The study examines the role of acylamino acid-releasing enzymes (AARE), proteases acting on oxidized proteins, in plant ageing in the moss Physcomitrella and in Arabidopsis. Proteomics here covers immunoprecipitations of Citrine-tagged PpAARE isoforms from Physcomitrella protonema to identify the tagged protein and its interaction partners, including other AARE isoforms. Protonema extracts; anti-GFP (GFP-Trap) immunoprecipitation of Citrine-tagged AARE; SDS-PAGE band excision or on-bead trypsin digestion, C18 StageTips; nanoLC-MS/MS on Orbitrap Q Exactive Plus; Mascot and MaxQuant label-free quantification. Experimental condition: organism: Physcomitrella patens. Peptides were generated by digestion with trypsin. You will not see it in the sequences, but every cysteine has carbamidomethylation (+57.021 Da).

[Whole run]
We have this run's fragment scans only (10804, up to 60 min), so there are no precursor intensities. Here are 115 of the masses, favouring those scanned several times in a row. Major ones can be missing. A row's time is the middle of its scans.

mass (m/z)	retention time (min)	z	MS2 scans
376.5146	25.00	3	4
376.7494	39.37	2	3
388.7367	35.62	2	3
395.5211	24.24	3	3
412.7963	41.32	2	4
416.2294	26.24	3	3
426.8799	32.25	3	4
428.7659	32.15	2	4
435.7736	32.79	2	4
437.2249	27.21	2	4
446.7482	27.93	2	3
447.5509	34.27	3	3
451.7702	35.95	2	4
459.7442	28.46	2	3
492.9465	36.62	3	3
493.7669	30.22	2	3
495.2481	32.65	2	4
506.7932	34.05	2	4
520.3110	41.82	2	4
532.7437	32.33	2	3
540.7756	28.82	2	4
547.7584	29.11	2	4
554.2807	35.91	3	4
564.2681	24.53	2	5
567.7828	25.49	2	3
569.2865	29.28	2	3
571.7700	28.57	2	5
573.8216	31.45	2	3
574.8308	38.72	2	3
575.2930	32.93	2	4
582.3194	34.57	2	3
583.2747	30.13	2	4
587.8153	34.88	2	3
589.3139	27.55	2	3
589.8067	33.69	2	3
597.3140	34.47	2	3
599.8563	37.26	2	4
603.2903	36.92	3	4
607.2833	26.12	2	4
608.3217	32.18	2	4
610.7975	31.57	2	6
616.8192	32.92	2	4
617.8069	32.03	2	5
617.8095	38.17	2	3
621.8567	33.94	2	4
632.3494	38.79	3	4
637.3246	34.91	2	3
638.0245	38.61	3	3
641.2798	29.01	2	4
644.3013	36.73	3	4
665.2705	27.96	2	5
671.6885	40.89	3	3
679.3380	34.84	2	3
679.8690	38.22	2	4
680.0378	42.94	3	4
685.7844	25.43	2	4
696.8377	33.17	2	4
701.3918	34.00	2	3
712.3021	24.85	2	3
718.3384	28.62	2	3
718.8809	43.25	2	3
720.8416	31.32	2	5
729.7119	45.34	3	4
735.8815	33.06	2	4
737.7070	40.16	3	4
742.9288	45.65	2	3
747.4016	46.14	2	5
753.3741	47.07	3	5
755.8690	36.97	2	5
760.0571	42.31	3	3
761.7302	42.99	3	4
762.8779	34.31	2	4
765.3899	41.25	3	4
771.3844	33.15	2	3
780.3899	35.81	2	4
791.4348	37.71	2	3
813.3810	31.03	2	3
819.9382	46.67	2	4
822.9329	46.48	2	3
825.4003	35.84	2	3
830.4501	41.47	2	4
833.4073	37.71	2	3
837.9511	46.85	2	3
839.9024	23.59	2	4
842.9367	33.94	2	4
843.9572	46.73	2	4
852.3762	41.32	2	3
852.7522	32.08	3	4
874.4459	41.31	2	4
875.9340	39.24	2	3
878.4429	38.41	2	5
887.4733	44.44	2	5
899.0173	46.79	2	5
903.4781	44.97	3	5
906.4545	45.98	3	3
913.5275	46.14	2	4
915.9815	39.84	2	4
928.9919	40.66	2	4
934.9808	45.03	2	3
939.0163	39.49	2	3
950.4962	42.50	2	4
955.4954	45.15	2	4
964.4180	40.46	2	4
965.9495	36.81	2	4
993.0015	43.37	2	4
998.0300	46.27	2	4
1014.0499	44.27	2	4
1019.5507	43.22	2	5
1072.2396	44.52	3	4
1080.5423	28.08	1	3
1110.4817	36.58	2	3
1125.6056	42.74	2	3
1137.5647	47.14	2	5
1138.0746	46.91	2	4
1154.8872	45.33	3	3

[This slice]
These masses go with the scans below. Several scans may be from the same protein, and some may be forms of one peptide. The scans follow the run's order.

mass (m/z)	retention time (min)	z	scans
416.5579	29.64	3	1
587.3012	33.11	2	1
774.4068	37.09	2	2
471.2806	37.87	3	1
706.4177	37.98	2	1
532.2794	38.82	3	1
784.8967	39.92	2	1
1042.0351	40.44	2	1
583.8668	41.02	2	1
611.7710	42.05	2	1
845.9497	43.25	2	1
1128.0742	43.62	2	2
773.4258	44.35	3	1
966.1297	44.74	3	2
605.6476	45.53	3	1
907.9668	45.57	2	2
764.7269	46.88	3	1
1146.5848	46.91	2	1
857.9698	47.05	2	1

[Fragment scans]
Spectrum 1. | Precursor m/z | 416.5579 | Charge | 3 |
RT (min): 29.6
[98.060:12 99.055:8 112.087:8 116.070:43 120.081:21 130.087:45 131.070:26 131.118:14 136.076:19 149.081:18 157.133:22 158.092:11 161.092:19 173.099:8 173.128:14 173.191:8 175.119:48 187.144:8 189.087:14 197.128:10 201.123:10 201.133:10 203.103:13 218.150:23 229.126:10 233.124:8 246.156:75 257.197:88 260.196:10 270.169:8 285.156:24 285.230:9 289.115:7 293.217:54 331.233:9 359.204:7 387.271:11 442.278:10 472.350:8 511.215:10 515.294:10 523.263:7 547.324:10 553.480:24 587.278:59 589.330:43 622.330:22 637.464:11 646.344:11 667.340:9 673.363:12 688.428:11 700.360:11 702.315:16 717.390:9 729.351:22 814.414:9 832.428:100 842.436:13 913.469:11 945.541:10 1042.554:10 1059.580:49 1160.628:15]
Matched peaks:
218.150	y2 +AK
331.233	y3 +L
945.541	y8
1059.580	y9 +N
1160.628	y10 +T
189.087	b2 +ST
130.087	y1-NH3
201.123	y2-NH3
1042.554	y9-NH3
161.092	a2
112.087	Imm-R-NH3
Peptide call: STNSRLEELAK
Match probability: 99%
Source protein: AAA+ ATPase domain-containing protein (LOC112294509, A0A2K1J4S3, Physcomitrium patens)

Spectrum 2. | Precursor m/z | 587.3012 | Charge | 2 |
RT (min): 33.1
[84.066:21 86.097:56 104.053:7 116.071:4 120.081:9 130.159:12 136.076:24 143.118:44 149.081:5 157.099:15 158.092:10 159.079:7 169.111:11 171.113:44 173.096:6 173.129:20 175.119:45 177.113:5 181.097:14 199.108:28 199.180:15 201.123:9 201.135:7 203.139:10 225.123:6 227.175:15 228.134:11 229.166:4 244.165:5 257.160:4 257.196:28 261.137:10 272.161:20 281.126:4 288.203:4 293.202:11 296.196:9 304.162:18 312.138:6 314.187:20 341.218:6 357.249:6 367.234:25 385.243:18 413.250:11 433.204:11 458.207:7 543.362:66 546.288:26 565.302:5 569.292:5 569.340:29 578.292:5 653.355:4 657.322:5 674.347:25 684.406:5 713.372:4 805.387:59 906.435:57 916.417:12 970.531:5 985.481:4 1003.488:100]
Matched peaks:
175.119	y1 +R
304.162	y2 +E
433.204	y3 +E
546.288	y4 +L
674.347	y5 +Q
805.387	y6 +M
906.435	y7 +T
1003.488	y8 +P
171.113	b2 +AV
158.092	y1-NH3
657.322	y5-NH3
985.481	y8-H2O
143.118	a2
578.292	precursor-H2O++
181.097	internal PT-H2O
199.108	internal PT
458.207	internal PTMQ
86.097	Imm-L/I
104.053	Imm-M
Peptide call: AVPTMQLEER
Match probability: 99%
Source protein: AAA+ ATPase domain-containing protein (LOC112294509, A0A2K1J4S3, Physcomitrium patens)

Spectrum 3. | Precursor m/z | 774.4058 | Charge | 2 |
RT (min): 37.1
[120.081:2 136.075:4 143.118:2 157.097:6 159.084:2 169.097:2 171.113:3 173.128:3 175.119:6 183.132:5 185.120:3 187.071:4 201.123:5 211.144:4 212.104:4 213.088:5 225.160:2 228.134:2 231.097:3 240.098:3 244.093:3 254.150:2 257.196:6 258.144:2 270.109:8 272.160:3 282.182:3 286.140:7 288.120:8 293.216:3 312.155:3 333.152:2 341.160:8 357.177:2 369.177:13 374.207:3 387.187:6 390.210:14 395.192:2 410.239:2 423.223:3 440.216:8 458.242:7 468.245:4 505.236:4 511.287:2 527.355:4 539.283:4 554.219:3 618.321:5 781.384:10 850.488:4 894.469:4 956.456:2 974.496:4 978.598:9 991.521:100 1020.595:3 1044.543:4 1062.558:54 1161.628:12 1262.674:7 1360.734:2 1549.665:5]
Matched peaks:
175.119	y1 +R
390.210	y3 +QS
505.236	y4 +D
618.321	y5 +I
781.384	y6 +Y
894.469	y7 +L
991.521	y8 +P
1062.558	y9 +A
1161.628	y10 +V
1262.674	y11 +T
157.097	b2 +VG
286.140	b3 +E
387.187	b4 +T
974.496	y8-NH3
1044.543	y9-H2O
369.177	b4-H2O
468.245	b5-H2O
539.283	b6-H2O
258.144	a3
143.118	internal VA-CO
169.097	internal AP
171.113	internal VA
173.128	internal TV-CO
187.071	internal GE
201.123	internal TV
211.144	internal PL
213.088	internal ET-H2O
231.097	internal ET
244.093	internal DQ
254.150	internal TVA-H2O
270.109	internal GET-H2O
272.160	internal TVA
282.182	internal APL
288.120	internal GET
357.177	internal IDQ
374.207	internal PLY
136.075	Imm-Y
Peptide call: VGETVAPLYIDQSR
Match probability: 99%
Source protein: ABC transporter domain-containing protein (LOC112278821, A0A2K1L300, Physcomitrium patens)

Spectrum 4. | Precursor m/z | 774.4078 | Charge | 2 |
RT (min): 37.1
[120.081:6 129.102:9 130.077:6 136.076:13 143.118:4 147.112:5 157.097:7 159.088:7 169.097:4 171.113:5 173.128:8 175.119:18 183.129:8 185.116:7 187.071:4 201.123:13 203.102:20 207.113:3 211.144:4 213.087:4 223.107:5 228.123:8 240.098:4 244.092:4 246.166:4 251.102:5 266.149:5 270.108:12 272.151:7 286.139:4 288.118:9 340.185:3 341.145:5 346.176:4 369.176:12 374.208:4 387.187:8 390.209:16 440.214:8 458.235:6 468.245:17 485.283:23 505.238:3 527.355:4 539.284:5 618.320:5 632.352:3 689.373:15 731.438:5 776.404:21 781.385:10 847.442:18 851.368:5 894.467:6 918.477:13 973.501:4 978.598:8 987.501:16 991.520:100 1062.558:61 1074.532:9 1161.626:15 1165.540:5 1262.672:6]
Same precursor as scan 3 and at about the same time. Recurring here: that scan's y4, y5, y6, y7, y8, y9, y10 and y11.
Matched peaks:
175.119	y1 +R
390.209	y3 +QS
505.238	y4 +D
618.320	y5 +I
781.385	y6 +Y
894.467	y7 +L
991.520	y8 +P
1062.558	y9 +A
1161.626	y10 +V
1262.672	y11 +T
157.097	b2 +VG
286.139	b3 +E
387.187	b4 +T
973.501	y8-H2O
369.176	b4-H2O
468.245	b5-H2O
539.284	b6-H2O
129.102	a2
143.118	internal VA-CO
169.097	internal AP
171.113	internal VA
173.128	internal TV-CO
187.071	internal GE
201.123	internal TV
211.144	internal PL
244.092	internal DQ
270.108	internal GET-H2O
288.118	internal GET
374.208	internal PLY
136.076	Imm-Y
Peptide call: VGETVAPLYIDQSR
Match probability: 99%
Source protein: ABC transporter domain-containing protein (LOC112278821, A0A2K1L300, Physcomitrium patens)

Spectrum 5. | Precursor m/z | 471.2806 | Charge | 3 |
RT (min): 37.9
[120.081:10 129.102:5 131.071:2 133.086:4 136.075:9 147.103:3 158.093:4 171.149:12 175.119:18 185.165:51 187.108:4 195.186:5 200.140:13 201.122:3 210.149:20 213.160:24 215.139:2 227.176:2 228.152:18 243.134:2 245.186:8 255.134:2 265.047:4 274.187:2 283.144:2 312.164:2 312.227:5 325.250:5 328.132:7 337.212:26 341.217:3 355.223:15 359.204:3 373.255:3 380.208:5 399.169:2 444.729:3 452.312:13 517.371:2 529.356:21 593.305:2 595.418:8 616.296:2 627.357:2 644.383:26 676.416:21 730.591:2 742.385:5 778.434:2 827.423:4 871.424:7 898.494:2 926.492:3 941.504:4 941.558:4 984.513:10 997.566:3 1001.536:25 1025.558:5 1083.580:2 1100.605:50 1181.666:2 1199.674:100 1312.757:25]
Matched peaks:
175.119	y1 +R
274.187	y2 +V
373.255	y3 +V
529.356	y4 +R
644.383	y5 +D
380.208	y6++ +D
444.729	y7++ +E
1001.536	y8 +L
1100.605	y9 +V
1199.674	y10 +V
1312.757	y11 +L
213.160	b2 +VL
312.227	b3 +V
158.093	y1-NH3
627.357	y5-NH3
742.385	y6-NH3
871.424	y7-NH3
984.513	y8-NH3
1083.580	y9-NH3
1181.666	y10-H2O
185.165	a2
215.139	internal LE-CO
243.134	internal LE
Peptide call: VLVVLEDDRVVR
Match probability: 99%
Source protein: AAA+ ATPase domain-containing protein (LOC112294509, A0A2K1J4S3, Physcomitrium patens)

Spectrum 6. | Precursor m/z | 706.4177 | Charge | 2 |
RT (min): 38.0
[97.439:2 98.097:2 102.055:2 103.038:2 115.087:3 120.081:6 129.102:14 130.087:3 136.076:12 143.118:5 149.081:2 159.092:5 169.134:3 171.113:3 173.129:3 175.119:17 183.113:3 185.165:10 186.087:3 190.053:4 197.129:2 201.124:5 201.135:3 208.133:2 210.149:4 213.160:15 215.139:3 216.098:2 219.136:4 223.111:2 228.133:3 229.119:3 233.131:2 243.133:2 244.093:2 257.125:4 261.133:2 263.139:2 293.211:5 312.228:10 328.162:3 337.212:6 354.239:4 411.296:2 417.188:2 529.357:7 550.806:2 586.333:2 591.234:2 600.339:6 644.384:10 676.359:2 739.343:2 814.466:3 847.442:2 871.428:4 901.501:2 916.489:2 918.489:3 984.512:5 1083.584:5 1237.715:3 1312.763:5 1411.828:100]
The same neutral mass as scan 5, in a different charge state and at about the same time. The peaks in common include that scan's b2, b3, y1, y4, y5 and y11.
Matched peaks:
175.119	y1 +R
529.357	y4 +RVV
644.384	y5 +D
550.806	y9++
600.339	y10++ +V
1312.763	y11 +L
213.160	b2 +VL
312.228	b3 +V
411.296	b4 +V
1237.715	b11
871.428	y7-NH3
984.512	y8-NH3
1083.584	y9-NH3
185.165	a2
1411.828	precursor
102.055	Imm-E
Peptide call: VLVVLEDDRVVR
Match probability: 99%
Source protein: AAA+ ATPase domain-containing protein (LOC112294509, A0A2K1J4S3, Physcomitrium patens)

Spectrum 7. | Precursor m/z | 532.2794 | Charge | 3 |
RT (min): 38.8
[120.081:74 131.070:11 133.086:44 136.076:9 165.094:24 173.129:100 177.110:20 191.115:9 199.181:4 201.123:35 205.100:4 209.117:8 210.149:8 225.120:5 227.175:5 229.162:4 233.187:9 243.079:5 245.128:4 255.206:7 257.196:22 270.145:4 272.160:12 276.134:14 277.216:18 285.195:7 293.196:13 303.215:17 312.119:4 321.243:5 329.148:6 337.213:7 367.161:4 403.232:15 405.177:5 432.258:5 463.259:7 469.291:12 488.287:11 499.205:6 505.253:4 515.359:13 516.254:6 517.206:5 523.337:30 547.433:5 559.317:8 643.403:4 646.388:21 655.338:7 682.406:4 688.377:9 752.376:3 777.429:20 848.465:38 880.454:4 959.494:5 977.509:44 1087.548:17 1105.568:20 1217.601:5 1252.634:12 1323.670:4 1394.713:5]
Matched peaks:
303.215	y2 +KR
432.258	y3 +E
646.388	y5 +IT
777.429	y6 +M
848.465	y7 +A
977.509	y8 +E
1105.568	y9 +Q
1252.634	y10 +F
1323.670	y11 +A
1394.713	y12 +A
201.123	b2 +SL
272.160	b3 +A
959.494	y8-H2O
1087.548	y9-H2O
173.129	a2
276.134	internal FQ
329.148	internal QEA
403.232	internal LAAF
405.177	internal FQE
120.081	Imm-F
Peptide call: SLAAFQEAMITEKR
Match probability: 99%
Source protein: AAA+ ATPase domain-containing protein (LOC112294509, A0A2K1J4S3, Physcomitrium patens)

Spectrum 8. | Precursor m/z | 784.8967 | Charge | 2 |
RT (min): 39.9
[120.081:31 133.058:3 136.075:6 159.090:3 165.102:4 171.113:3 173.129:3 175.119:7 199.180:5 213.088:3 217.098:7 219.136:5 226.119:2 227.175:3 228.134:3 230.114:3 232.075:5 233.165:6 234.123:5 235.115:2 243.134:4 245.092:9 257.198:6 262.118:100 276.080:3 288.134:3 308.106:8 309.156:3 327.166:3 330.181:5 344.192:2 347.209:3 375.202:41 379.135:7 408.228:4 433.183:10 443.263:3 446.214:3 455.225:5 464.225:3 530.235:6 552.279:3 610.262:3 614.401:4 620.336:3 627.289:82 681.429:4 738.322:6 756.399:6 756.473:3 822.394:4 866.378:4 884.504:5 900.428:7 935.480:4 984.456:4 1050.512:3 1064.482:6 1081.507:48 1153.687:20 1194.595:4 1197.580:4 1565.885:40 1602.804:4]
Matched peaks:
433.183	y3 +HNY
530.235	y4 +P
627.289	y5 +P
984.456	y8 +TQQ
1081.507	y9 +P
1194.595	y10 +L
262.118	b2 +FN
375.202	b3 +L
610.262	y5-NH3
738.322	y6-NH3
866.378	y7-NH3
1064.482	y9-NH3
245.092	b2-NH3
234.123	a2
347.209	a3
199.180	internal LL-CO
226.119	internal QP
227.175	internal LL
228.134	internal NL
230.114	internal TQ
309.156	internal PTQ-H2O
327.166	internal PTQ
446.214	internal PPHN
455.225	internal PTQQ
552.279	internal PTQQP
120.081	Imm-F
136.075	Imm-Y
Peptide call: FNLLPTQQPPHNY
Match probability: 99%
Source protein: Nucleolar protein 10 (LOC112296063, A9TRV2, Physcomitrium patens)

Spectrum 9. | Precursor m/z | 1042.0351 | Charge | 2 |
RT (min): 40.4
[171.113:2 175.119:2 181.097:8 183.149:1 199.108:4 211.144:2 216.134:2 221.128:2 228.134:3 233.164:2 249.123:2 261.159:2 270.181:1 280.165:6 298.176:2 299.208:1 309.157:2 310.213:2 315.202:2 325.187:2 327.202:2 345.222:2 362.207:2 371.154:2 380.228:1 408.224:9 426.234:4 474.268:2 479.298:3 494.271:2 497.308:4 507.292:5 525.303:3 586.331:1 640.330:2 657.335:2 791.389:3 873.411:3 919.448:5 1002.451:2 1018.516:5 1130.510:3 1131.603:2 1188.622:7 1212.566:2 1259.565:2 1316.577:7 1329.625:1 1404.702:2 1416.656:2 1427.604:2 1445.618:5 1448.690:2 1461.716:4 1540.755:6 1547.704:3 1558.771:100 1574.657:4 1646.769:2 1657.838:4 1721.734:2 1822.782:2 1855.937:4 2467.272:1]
Matched peaks:
175.119	y1 +R
345.222	y3 +AV
474.268	y4 +E
791.389	y7 +STE
919.448	y8 +Q
1018.516	y9 +V
1131.603	y10 +L
1188.622	y11 +G
1404.702	y13 +SE
1461.716	y14 +G
1558.771	y15 +P
1657.838	y16 +V
1855.937	y18 +PT
228.134	b3 +AGV
325.187	b4 +P
426.234	b5 +T
525.303	b6 +V
1540.755	y15-H2O
408.224	b5-H2O
507.292	b6-H2O
497.308	a6
171.113	internal GL
181.097	internal PT-H2O
199.108	internal PT
270.181	internal GLV
280.165	internal VPT-H2O
298.176	internal VPT
371.154	internal PGSE
Peptide call: AGVPTVPGSEGLVQSTEEAVR
Match probability: 99%
Source protein: Biotin carboxylase (LOC112276517, A0A2K1IFI4, Physcomitrium patens)

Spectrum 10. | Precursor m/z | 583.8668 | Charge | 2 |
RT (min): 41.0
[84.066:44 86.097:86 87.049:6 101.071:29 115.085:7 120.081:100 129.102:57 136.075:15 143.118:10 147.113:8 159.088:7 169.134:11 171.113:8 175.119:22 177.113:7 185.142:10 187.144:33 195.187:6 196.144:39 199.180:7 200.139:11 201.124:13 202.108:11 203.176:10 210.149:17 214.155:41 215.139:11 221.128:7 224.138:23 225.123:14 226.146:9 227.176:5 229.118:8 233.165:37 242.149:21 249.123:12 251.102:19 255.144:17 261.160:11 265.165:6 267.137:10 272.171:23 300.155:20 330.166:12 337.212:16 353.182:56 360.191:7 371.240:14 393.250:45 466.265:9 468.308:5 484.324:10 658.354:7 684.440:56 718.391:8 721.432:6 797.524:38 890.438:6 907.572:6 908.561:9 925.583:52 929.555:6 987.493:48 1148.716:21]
Matched peaks:
175.119	y1 +R
272.171	y2 +P
371.240	y3 +V
484.324	y4 +I
684.440	y6 +VT
797.524	y7 +L
925.583	y8 +Q
242.149	b2 +QI
255.144	y2-NH3
907.572	y8-H2O
908.561	y8-NH3
224.138	b2-H2O
225.123	b2-NH3
353.182	b3-NH3
466.265	b4-NH3
101.071	a1
214.155	a2
187.144	internal TI-CO
201.124	internal VT
215.139	internal TI
86.097	Imm-L/I
Peptide call: QIQLVTIVPR
Match probability: 99%
Source protein: AAA+ ATPase domain-containing protein (LOC112294509, A0A2K1J4S3, Physcomitrium patens)

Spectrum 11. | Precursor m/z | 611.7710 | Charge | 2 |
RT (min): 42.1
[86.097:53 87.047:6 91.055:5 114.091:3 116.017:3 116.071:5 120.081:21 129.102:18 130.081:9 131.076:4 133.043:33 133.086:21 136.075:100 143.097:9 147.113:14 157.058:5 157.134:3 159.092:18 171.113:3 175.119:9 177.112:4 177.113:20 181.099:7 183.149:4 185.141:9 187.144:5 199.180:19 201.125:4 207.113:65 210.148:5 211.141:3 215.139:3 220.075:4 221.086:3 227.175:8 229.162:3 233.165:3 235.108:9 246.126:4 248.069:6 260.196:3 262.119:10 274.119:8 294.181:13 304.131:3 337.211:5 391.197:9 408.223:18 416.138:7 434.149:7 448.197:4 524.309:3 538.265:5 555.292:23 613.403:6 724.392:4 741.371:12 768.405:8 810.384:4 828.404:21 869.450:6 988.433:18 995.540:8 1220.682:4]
Matched peaks:
147.113	y1 +K
294.181	y2 +F
408.223	y3 +N
555.292	y4 +F
741.371	y5 +W
828.404	y6 +S
988.433	y7 +C
235.108	b2 +AY
129.102	y1-H2O
391.197	y3-NH3
538.265	y4-NH3
207.113	a2
220.075	internal CS-CO
248.069	internal CS
262.119	internal FN
274.119	internal SW
416.138	internal CSW-H2O
434.149	internal CSW
448.197	internal WFN
120.081	Imm-F
133.043	Imm-C(cam)
136.075	Imm-Y
159.092	Imm-W
Peptide call: AYCSWFNFK
Match probability: 99%
Source protein: ABC transporter domain-containing protein (LOC112278821, A0A2K1L300, Physcomitrium patens)

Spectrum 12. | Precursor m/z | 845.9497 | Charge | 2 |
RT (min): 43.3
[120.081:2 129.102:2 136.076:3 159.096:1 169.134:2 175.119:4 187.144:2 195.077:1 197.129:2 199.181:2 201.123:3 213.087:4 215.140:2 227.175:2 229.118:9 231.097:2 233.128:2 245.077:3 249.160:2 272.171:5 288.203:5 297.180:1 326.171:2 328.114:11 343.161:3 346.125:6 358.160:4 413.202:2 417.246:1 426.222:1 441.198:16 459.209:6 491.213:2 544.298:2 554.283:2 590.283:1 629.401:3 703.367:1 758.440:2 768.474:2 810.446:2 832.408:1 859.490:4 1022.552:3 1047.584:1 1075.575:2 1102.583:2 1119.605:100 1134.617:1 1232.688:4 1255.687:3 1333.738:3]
Matched peaks:
175.119	y1 +R
288.203	y2 +L
417.246	y3 +E
629.401	y5 +VL
758.440	y6 +E
859.490	y7 +T
1022.552	y8 +Y
1119.605	y9 +P
1232.688	y10 +I
1333.738	y11 +T
229.118	b2 +ID
358.160	b3 +E
459.209	b4 +T
832.408	b7 +IPY
1102.583	y9-NH3
441.198	b4-H2O
554.283	b5-H2O
201.123	a2
187.144	internal TI-CO
197.129	internal TI-H2O
213.087	internal ET-H2O
215.140	internal TI
231.097	internal ET
245.077	internal DE
328.114	internal DET-H2O
346.125	internal DET
491.213	internal PYTE
590.283	internal PYTEV
703.367	internal PYTEVL
136.076	Imm-Y
Peptide call: IDETIPYTEVLELR
Match probability: 99%
Source protein: AAA+ ATPase domain-containing protein (LOC112294509, A0A2K1J4S3, Physcomitrium patens)

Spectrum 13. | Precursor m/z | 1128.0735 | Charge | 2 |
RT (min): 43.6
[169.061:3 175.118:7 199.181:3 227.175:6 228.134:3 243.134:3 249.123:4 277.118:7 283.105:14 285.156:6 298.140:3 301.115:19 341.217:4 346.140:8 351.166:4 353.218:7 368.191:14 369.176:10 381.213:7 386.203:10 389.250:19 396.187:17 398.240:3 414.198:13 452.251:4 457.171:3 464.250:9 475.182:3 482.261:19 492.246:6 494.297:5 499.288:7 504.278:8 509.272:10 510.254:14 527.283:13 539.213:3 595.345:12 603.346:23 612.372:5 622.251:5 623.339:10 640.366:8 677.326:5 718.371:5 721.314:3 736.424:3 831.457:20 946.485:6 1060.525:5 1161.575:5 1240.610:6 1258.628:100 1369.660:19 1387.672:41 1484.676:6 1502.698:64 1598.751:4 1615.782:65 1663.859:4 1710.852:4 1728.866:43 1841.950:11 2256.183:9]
Matched peaks:
175.118	y1 +R
389.250	y3 +TL
504.278	y4 +D
603.346	y5 +V
718.371	y6 +D
831.457	y7 +L
946.485	y8 +D
1060.525	y9 +N
1161.575	y10 +T
1258.628	y11 +P
1387.672	y12 +E
1502.698	y13 +D
1615.782	y14 +L
1728.866	y15 +L
1841.950	y16 +L
301.115	b3 +EGN
414.198	b4 +L
527.283	b5 +L
640.366	b6 +L
1240.610	y11-H2O
1369.660	y12-H2O
1484.676	y13-H2O
1598.751	y14-NH3
1710.852	y15-H2O
169.061	b2-H2O
283.105	b3-H2O
396.187	b4-H2O
509.272	b5-H2O
510.254	b5-NH3
623.339	b6-NH3
736.424	b7-NH3
386.203	a4
499.288	a5
612.372	a6
199.181	internal LL-CO
227.175	internal LL
228.134	internal NL
285.156	internal GNL
341.217	internal NLL
398.240	internal GNLL
Peptide call: EGNLLLLDEPTNDLDVDTLR
Match probability: 99%
Source protein: ABC transporter domain-containing protein (LOC112278821, A0A2K1L300, Physcomitrium patens)

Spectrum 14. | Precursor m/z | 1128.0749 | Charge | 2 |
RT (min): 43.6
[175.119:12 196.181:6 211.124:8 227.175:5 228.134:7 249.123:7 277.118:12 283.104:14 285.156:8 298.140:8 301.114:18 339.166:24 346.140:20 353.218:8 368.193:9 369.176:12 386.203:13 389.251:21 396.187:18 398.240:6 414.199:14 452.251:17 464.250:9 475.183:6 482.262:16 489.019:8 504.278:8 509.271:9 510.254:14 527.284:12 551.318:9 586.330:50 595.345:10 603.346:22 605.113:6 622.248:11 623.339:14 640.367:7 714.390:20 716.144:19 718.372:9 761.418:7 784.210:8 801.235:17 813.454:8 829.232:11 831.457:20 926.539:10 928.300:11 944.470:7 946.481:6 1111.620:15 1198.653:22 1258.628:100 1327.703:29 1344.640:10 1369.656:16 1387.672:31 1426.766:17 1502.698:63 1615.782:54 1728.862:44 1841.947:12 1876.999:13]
The same precursor as scan 13 and at about the same time. The peaks in common include scan 13's y7, y8, y11, y12, y13, y14, y15 and y16.
Matched peaks:
175.119	y1 +R
389.251	y3 +TL
504.278	y4 +D
603.346	y5 +V
718.372	y6 +D
831.457	y7 +L
946.481	y8 +D
1258.628	y11 +PTN
1387.672	y12 +E
1502.698	y13 +D
1615.782	y14 +L
1728.862	y15 +L
1841.947	y16 +L
301.114	b3 +EGN
414.199	b4 +L
527.284	b5 +L
640.367	b6 +L
813.454	y7-H2O
1369.656	y12-H2O
283.104	b3-H2O
396.187	b4-H2O
509.271	b5-H2O
510.254	b5-NH3
623.339	b6-NH3
386.203	a4
227.175	internal LL
228.134	internal NL
285.156	internal GNL
398.240	internal GNLL
Peptide call: EGNLLLLDEPTNDLDVDTLR
Match probability: 99%
Source protein: ABC transporter domain-containing protein (LOC112278821, A0A2K1L300, Physcomitrium patens)

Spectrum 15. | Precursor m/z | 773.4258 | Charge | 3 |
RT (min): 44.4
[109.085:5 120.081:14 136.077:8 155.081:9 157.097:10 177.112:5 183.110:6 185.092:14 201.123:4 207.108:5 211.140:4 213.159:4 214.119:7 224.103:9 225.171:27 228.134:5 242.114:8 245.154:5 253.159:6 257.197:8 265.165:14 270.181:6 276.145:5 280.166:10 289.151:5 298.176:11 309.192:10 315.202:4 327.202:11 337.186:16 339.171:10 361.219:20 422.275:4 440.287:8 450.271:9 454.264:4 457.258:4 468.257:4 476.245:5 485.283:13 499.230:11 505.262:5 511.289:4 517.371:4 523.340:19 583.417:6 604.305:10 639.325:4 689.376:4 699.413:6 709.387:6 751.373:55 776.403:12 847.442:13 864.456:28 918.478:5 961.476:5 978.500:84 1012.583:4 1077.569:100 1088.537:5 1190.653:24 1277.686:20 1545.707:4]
Matched peaks: none made
Peptide call: no peptide assigned

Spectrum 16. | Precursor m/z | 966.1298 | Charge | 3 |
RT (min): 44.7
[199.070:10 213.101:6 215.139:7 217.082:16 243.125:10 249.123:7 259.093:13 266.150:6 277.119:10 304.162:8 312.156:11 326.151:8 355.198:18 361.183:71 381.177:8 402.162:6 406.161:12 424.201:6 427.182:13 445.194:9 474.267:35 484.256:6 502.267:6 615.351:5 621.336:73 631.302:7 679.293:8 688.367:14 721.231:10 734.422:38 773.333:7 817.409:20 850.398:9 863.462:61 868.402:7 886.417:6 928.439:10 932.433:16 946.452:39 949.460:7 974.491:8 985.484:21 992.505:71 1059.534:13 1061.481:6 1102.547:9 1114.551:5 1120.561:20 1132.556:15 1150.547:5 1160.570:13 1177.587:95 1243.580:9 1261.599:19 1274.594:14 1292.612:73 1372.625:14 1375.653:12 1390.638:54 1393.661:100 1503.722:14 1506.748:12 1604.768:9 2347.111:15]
Matched peaks:
304.162	y2 +ER
361.183	y3 +G
474.267	y4 +I
621.336	y5 +F
734.422	y6 +I
863.462	y7 +E
992.505	y8 +E
1120.561	y9 +Q
1177.587	y10 +G
1292.612	y11 +D
1393.661	y12 +T
1506.748	y13 +I
217.082	b2 +ES
445.194	b4 +LD
886.417	b8
985.484	b9 +V
1132.556	b10 +F
1261.599	b11 +E
631.302	b11++
1390.638	b12 +E
1503.722	b13 +I
1604.768	b14 +T
974.491	y8-H2O
1102.547	y9-H2O
1160.570	y10-NH3
1274.594	y11-H2O
1375.653	y12-H2O
199.070	b2-H2O
312.156	b3-H2O
427.182	b4-H2O
868.402	b8-H2O
1114.551	b10-H2O
1243.580	b11-H2O
1372.625	b12-H2O
215.139	internal IT
249.123	internal FE-CO
259.093	internal EE
277.119	internal FE
355.198	internal PEK
402.162	internal TDGQ
406.161	internal FEE
688.367	internal PEKSVF
Peptide call: ESLDPEKSVFEEITDGQEEIFIGER
Match probability: 99%
Source protein: ABC transporter domain-containing protein (LOC112278821, A0A2K1L300, Physcomitrium patens)

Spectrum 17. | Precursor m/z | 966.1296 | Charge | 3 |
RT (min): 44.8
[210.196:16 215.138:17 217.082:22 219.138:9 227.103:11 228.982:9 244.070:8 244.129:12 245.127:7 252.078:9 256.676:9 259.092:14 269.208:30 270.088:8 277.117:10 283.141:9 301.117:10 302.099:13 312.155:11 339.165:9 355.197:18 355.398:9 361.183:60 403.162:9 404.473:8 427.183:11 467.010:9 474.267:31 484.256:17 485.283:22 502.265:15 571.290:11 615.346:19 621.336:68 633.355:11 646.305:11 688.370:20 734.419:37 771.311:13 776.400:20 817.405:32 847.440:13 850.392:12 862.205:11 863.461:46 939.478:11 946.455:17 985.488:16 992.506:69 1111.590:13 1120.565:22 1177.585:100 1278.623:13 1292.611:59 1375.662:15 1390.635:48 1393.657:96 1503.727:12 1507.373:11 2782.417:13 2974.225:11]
The same precursor as scan 16 and at about the same time. Shared peaks include scan 16's y5, y6, y7, y8, y9, y10, y11 and y12.
Matched peaks:
361.183	y3 +GER
474.267	y4 +I
621.336	y5 +F
734.419	y6 +I
863.461	y7 +E
992.506	y8 +E
1120.565	y9 +Q
1177.585	y10 +G
1292.611	y11 +D
1393.657	y12 +T
217.082	b2 +ES
985.488	b9
1390.635	b12 +FEE
1503.727	b13 +I
312.155	b3-H2O
427.183	b4-H2O
215.138	internal IT
227.103	internal PE
259.092	internal EE
277.117	internal FE
301.117	internal DGQ
355.197	internal PEK
688.370	internal PEKSVF
Peptide call: ESLDPEKSVFEEITDGQEEIFIGER
Match probability: 99%
Source protein: ABC transporter domain-containing protein (LOC112278821, A0A2K1L300, Physcomitrium patens)

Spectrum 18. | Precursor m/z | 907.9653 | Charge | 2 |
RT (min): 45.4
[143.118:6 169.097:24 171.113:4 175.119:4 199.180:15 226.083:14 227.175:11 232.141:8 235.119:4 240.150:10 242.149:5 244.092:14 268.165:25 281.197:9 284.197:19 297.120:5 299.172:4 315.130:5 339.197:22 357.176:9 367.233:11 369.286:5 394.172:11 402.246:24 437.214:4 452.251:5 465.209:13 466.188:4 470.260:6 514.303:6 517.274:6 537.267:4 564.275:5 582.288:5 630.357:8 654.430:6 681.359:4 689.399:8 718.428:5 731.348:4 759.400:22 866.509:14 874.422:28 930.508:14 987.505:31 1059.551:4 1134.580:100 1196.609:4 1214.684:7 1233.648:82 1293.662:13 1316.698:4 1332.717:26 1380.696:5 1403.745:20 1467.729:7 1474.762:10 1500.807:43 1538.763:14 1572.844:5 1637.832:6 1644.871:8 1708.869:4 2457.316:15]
Matched peaks:
175.119	y1 +R
232.141	y2 +G
402.246	y4 +AV
517.274	y5 +D
630.357	y6 +L
759.400	y7 +E
874.422	y8 +D
987.505	y9 +I
1134.580	y10 +F
1233.648	y11 +V
1332.717	y12 +V
1403.745	y13 +A
1500.807	y14 +P
244.092	b2 +EN
315.130	b3 +A
582.288	b6 +PAV
681.359	b7 +V
226.083	b2-H2O
297.120	b3-H2O
394.172	b4-H2O
465.209	b5-H2O
564.275	b6-H2O
143.118	internal AV-CO
169.097	internal AP
171.113	internal AV
268.165	internal PAV
367.233	internal PAVV
514.303	internal PAVVF
Peptide call: ENAPAVVFIDELDAVGR
Match probability: 99%
Source protein: AAA+ ATPase domain-containing protein (LOC112294509, A0A2K1J4S3, Physcomitrium patens)
Looks chimeric with: LLGLQSSSLLAVASSPHEPDILM(+15.99)LGR (3+), giving b2 227.175, b3 284.197, y6 718.428, y8 930.508, y9 1059.551, y10 1196.609, y11 1293.662, y12 1380.696, y13 1467.729, y14 1538.763, y15 1637.832, y16 1708.869

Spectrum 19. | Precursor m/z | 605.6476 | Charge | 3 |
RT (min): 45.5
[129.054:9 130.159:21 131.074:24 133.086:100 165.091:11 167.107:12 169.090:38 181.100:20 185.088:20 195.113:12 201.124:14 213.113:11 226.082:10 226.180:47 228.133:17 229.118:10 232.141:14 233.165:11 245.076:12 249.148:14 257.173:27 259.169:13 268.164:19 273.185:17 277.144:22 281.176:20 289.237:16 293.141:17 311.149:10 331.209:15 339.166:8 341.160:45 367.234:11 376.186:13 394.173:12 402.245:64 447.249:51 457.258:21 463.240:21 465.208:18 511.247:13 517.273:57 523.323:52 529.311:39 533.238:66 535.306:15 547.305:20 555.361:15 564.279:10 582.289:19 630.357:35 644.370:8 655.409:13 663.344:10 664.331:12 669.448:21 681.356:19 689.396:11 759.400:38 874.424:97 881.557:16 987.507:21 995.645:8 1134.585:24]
The same neutral mass as scan 18, at another charge and at about the same time. Shared peaks include scan 18's y2, y4, y5, y6, y7, y8, y9 and y10.
Matched peaks:
232.141	y2 +GR
331.209	y3 +V
402.245	y4 +A
517.273	y5 +D
630.357	y6 +L
759.400	y7 +E
874.424	y8 +D
987.507	y9 +I
1134.585	y10 +F
582.289	b6
681.356	b7 +V
226.082	b2-H2O
394.173	b4-H2O
465.208	b5-H2O
564.279	b6-H2O
663.344	b7-H2O
664.331	b7-NH3
228.133	internal AVG
268.164	internal PAV
367.234	internal PAVV
376.186	internal FID
Peptide call: ENAPAVVFIDELDAVGR
Match probability: 99%
Source protein: AAA+ ATPase domain-containing protein (LOC112294509, A0A2K1J4S3, Physcomitrium patens)

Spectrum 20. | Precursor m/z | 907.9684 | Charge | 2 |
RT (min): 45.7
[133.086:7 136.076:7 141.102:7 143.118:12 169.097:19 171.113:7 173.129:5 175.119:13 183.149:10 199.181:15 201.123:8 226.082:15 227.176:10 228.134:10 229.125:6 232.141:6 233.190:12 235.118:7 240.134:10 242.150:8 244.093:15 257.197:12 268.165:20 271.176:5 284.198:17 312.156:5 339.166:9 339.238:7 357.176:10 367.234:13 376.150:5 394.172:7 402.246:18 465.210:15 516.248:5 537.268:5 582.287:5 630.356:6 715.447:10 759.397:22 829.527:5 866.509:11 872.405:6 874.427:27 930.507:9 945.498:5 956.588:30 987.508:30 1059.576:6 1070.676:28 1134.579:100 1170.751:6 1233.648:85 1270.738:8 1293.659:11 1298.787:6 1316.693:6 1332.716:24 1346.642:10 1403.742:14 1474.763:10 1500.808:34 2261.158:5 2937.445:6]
The same neutral mass as scan 19, in a different charge state and at about the same time. Recurring here: scan 19's b6, y2, y4, y6, y7, y8, y9 and y10.
Matched peaks:
175.119	y1 +R
232.141	y2 +G
402.246	y4 +AV
630.356	y6 +LD
759.397	y7 +E
874.427	y8 +D
987.508	y9 +I
1134.579	y10 +F
1233.648	y11 +V
1332.716	y12 +V
1403.742	y13 +A
1500.808	y14 +P
244.093	b2 +EN
582.287	b6
226.082	b2-H2O
394.172	b4-H2O
465.210	b5-H2O
141.102	internal AP-CO
143.118	internal AV-CO
169.097	internal AP
171.113	internal AV
228.134	internal AVG
240.134	internal APA
268.165	internal PAV
367.234	internal PAVV
Peptide call: ENAPAVVFIDELDAVGR
Match probability: 99%
Source protein: AAA+ ATPase domain-containing protein (LOC112294509, A0A2K1J4S3, Physcomitrium patens)

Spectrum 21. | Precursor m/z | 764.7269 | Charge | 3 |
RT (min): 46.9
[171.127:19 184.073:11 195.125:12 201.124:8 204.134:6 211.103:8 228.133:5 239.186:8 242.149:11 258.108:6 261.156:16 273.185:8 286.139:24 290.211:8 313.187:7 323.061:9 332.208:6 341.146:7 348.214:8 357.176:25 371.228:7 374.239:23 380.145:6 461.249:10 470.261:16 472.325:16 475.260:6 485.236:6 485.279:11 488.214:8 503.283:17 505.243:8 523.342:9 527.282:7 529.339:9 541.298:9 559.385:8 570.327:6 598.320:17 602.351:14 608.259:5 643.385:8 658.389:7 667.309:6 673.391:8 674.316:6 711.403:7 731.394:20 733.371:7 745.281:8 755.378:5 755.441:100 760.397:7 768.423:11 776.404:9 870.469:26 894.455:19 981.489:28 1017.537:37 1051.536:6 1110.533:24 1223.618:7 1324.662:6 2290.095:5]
Matched peaks:
204.134	y2 +GK
261.156	y3 +G
374.239	y4 +I
503.283	y5 +E
602.351	y6 +V
731.394	y7 +E
894.455	y8 +Y
981.489	y9 +S
1110.533	y10 +E
1223.618	y11 +L
1324.662	y12 +T
286.139	b3 +LGD
527.282	b6 +IGA
598.320	b7 +A
711.403	b8 +I
1051.536	b11-H2O
570.327	a7
228.133	internal IGG
242.149	internal IGA
313.187	internal AIQ
357.176	internal DIGA
380.145	internal ESY
Peptide call: LGDIGAAIQETLESYEVEIGGK
Match probability: 99%
Source protein: Methionine aminopeptidase 2 (LOC112295619, A9RMQ4, Physcomitrium patens)
Looks chimeric with: TM(+15.99)PGVTAPFENIFDPADLLAR (3+), giving y4 472.325, y6 658.389, b7 674.316, y7 755.441, y8 870.469, y9 1017.537

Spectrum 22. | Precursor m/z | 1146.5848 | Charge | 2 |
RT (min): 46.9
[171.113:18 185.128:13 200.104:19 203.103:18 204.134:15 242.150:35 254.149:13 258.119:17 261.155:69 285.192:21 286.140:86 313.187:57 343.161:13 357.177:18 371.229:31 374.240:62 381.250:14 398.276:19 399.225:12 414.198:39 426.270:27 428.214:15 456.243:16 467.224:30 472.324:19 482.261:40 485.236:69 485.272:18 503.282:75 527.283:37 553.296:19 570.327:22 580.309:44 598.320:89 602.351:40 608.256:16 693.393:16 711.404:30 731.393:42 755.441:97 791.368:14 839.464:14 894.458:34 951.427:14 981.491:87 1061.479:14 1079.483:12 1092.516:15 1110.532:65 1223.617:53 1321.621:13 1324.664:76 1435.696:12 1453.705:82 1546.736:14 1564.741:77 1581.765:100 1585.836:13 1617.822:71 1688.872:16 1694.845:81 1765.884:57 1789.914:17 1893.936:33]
Same neutral mass as scan 21, at another charge and at about the same time. The peaks in common include that scan's y5, y6, y7, y8, y9, y10, y11 and y12.
Matched peaks:
204.134	y2 +GK
261.155	y3 +G
374.240	y4 +I
503.282	y5 +E
602.351	y6 +V
731.393	y7 +E
894.458	y8 +Y
981.491	y9 +S
1110.532	y10 +E
1223.617	y11 +L
1324.664	y12 +T
1453.705	y13 +E
1581.765	y14 +Q
1694.845	y15 +I
1765.884	y16 +A
1893.936	y18 +GA
171.113	b2 +LG
286.140	b3 +D
399.225	b4 +I
456.243	b5 +G
527.283	b6 +A
598.320	b7 +A
711.404	b8 +I
839.464	b9 +Q
485.272	y5-H2O
1092.516	y10-H2O
1435.696	y13-H2O
1564.741	y14-NH3
580.309	b7-H2O
693.393	b8-H2O
371.229	a4
570.327	a7
185.128	internal AI
200.104	internal GAA
242.150	internal IQ
313.187	internal AIQ
343.161	internal GDIG
357.177	internal DIGA
Peptide call: LGDIGAAIQETLESYEVEIGGK
Match probability: 99%
Source protein: Methionine aminopeptidase 2 (LOC112295619, A9RMQ4, Physcomitrium patens)
Looks chimeric with: TM(+15.99)PGVTAPFENIFDPADLLAR (2+), giving y4 472.324, y7 755.441, y14 1617.822, y15 1688.872, y16 1789.914

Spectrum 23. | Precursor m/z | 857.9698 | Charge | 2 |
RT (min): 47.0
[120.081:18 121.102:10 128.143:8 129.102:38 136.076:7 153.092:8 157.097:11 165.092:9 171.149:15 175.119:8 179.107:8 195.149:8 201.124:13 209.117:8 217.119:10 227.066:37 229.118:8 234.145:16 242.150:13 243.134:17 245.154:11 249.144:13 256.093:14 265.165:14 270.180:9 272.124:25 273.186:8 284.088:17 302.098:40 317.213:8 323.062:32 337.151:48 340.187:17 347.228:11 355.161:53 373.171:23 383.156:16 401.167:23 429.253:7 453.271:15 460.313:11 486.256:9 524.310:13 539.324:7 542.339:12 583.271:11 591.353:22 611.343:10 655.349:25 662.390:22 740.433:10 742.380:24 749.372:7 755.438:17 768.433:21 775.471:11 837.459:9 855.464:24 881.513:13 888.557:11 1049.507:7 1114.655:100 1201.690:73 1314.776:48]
Matched peaks:
234.145	y2 +SK
347.228	y3 +L
460.313	y4 +L
591.353	y5 +M
662.390	y6 +A
775.471	y7 +L
888.557	y8 +L
1114.655	y10 +PE
1201.690	y11 +S
1314.776	y12 +L
302.098	b3 +EDG
401.167	b4 +V
129.102	y1-H2O
217.119	y2-NH3
227.066	b2-H2O
284.088	b3-H2O
383.156	b4-H2O
583.271	b6-H2O
373.171	a4
157.097	internal GV
201.124	internal LS
243.134	internal EL
270.180	internal GVL
272.124	internal DGV
340.187	internal PEL
429.253	internal LLAM
453.271	internal PELL
524.310	internal PELLA
655.349	internal PELLAM
Peptide call: EDGVLSPELLAMLLSK
Match probability: 99%
Source protein: Peptidoglycan binding-like domain-containing protein (LOC112295890, A0A7I3ZAI0, Physcomitrium patens)

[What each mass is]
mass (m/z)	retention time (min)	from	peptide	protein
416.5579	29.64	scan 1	STNSRLEELAK	AAA+ ATPase domain-containing protein (A0A2K1J4S3)
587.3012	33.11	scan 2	AVPTMQLEER	AAA+ ATPase domain-containing protein (A0A2K1J4S3)
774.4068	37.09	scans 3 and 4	VGETVAPLYIDQSR	ABC transporter domain-containing protein (A0A2K1L300)
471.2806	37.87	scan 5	VLVVLEDDRVVR	AAA+ ATPase domain-containing protein (A0A2K1J4S3)
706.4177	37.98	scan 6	VLVVLEDDRVVR	AAA+ ATPase domain-containing protein (A0A2K1J4S3)
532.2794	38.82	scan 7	SLAAFQEAMITEKR	AAA+ ATPase domain-containing protein (A0A2K1J4S3)
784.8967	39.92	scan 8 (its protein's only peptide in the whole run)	FNLLPTQQPPHNY	Nucleolar protein 10 (A9TRV2) (rests on one peptide)
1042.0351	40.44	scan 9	AGVPTVPGSEGLVQSTEEAVR	Biotin carboxylase (A0A2K1IFI4)
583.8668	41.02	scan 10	QIQLVTIVPR	AAA+ ATPase domain-containing protein (A0A2K1J4S3)
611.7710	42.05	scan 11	AYCSWFNFK	ABC transporter domain-containing protein (A0A2K1L300)
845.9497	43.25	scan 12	IDETIPYTEVLELR	AAA+ ATPase domain-containing protein (A0A2K1J4S3)
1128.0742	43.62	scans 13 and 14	EGNLLLLDEPTNDLDVDTLR	ABC transporter domain-containing protein (A0A2K1L300)
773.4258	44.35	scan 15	unassigned	-
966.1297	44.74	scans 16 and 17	ESLDPEKSVFEEITDGQEEIFIGER	ABC transporter domain-containing protein (A0A2K1L300)
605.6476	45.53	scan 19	ENAPAVVFIDELDAVGR	AAA+ ATPase domain-containing protein (A0A2K1J4S3)
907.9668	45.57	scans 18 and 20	ENAPAVVFIDELDAVGR	AAA+ ATPase domain-containing protein (A0A2K1J4S3)
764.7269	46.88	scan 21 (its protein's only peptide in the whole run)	LGDIGAAIQETLESYEVEIGGK	Methionine aminopeptidase 2 (A9RMQ4) (rests on one peptide)
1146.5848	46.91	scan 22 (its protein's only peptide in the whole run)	LGDIGAAIQETLESYEVEIGGK	Methionine aminopeptidase 2 (A9RMQ4) (rests on one peptide)
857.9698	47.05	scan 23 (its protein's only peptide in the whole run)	EDGVLSPELLAMLLSK	Peptidoglycan binding-like domain-containing protein (A0A7I3ZAI0) (rests on one peptide)

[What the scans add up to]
- Scans 1, 2, 5, 6, 7, 10, 12, 18, 19 and 20: 7 peptides of AAA+ ATPase domain-containing protein (LOC112294509, A0A2K1J4S3, Physcomitrium patens). These scans cover residues 190-199, 209-222, 245-256, 330-340, 634-650, 821-830 and 993-1006 of its 1010 residues.
- Scans 3, 4, 11, 13, 14, 16 and 17: 4 peptides of ABC transporter domain-containing protein (LOC112278821, A0A2K1L300, Physcomitrium patens). These scans cover residues 491-529, 535-543 and 571-590 of its 661 residues.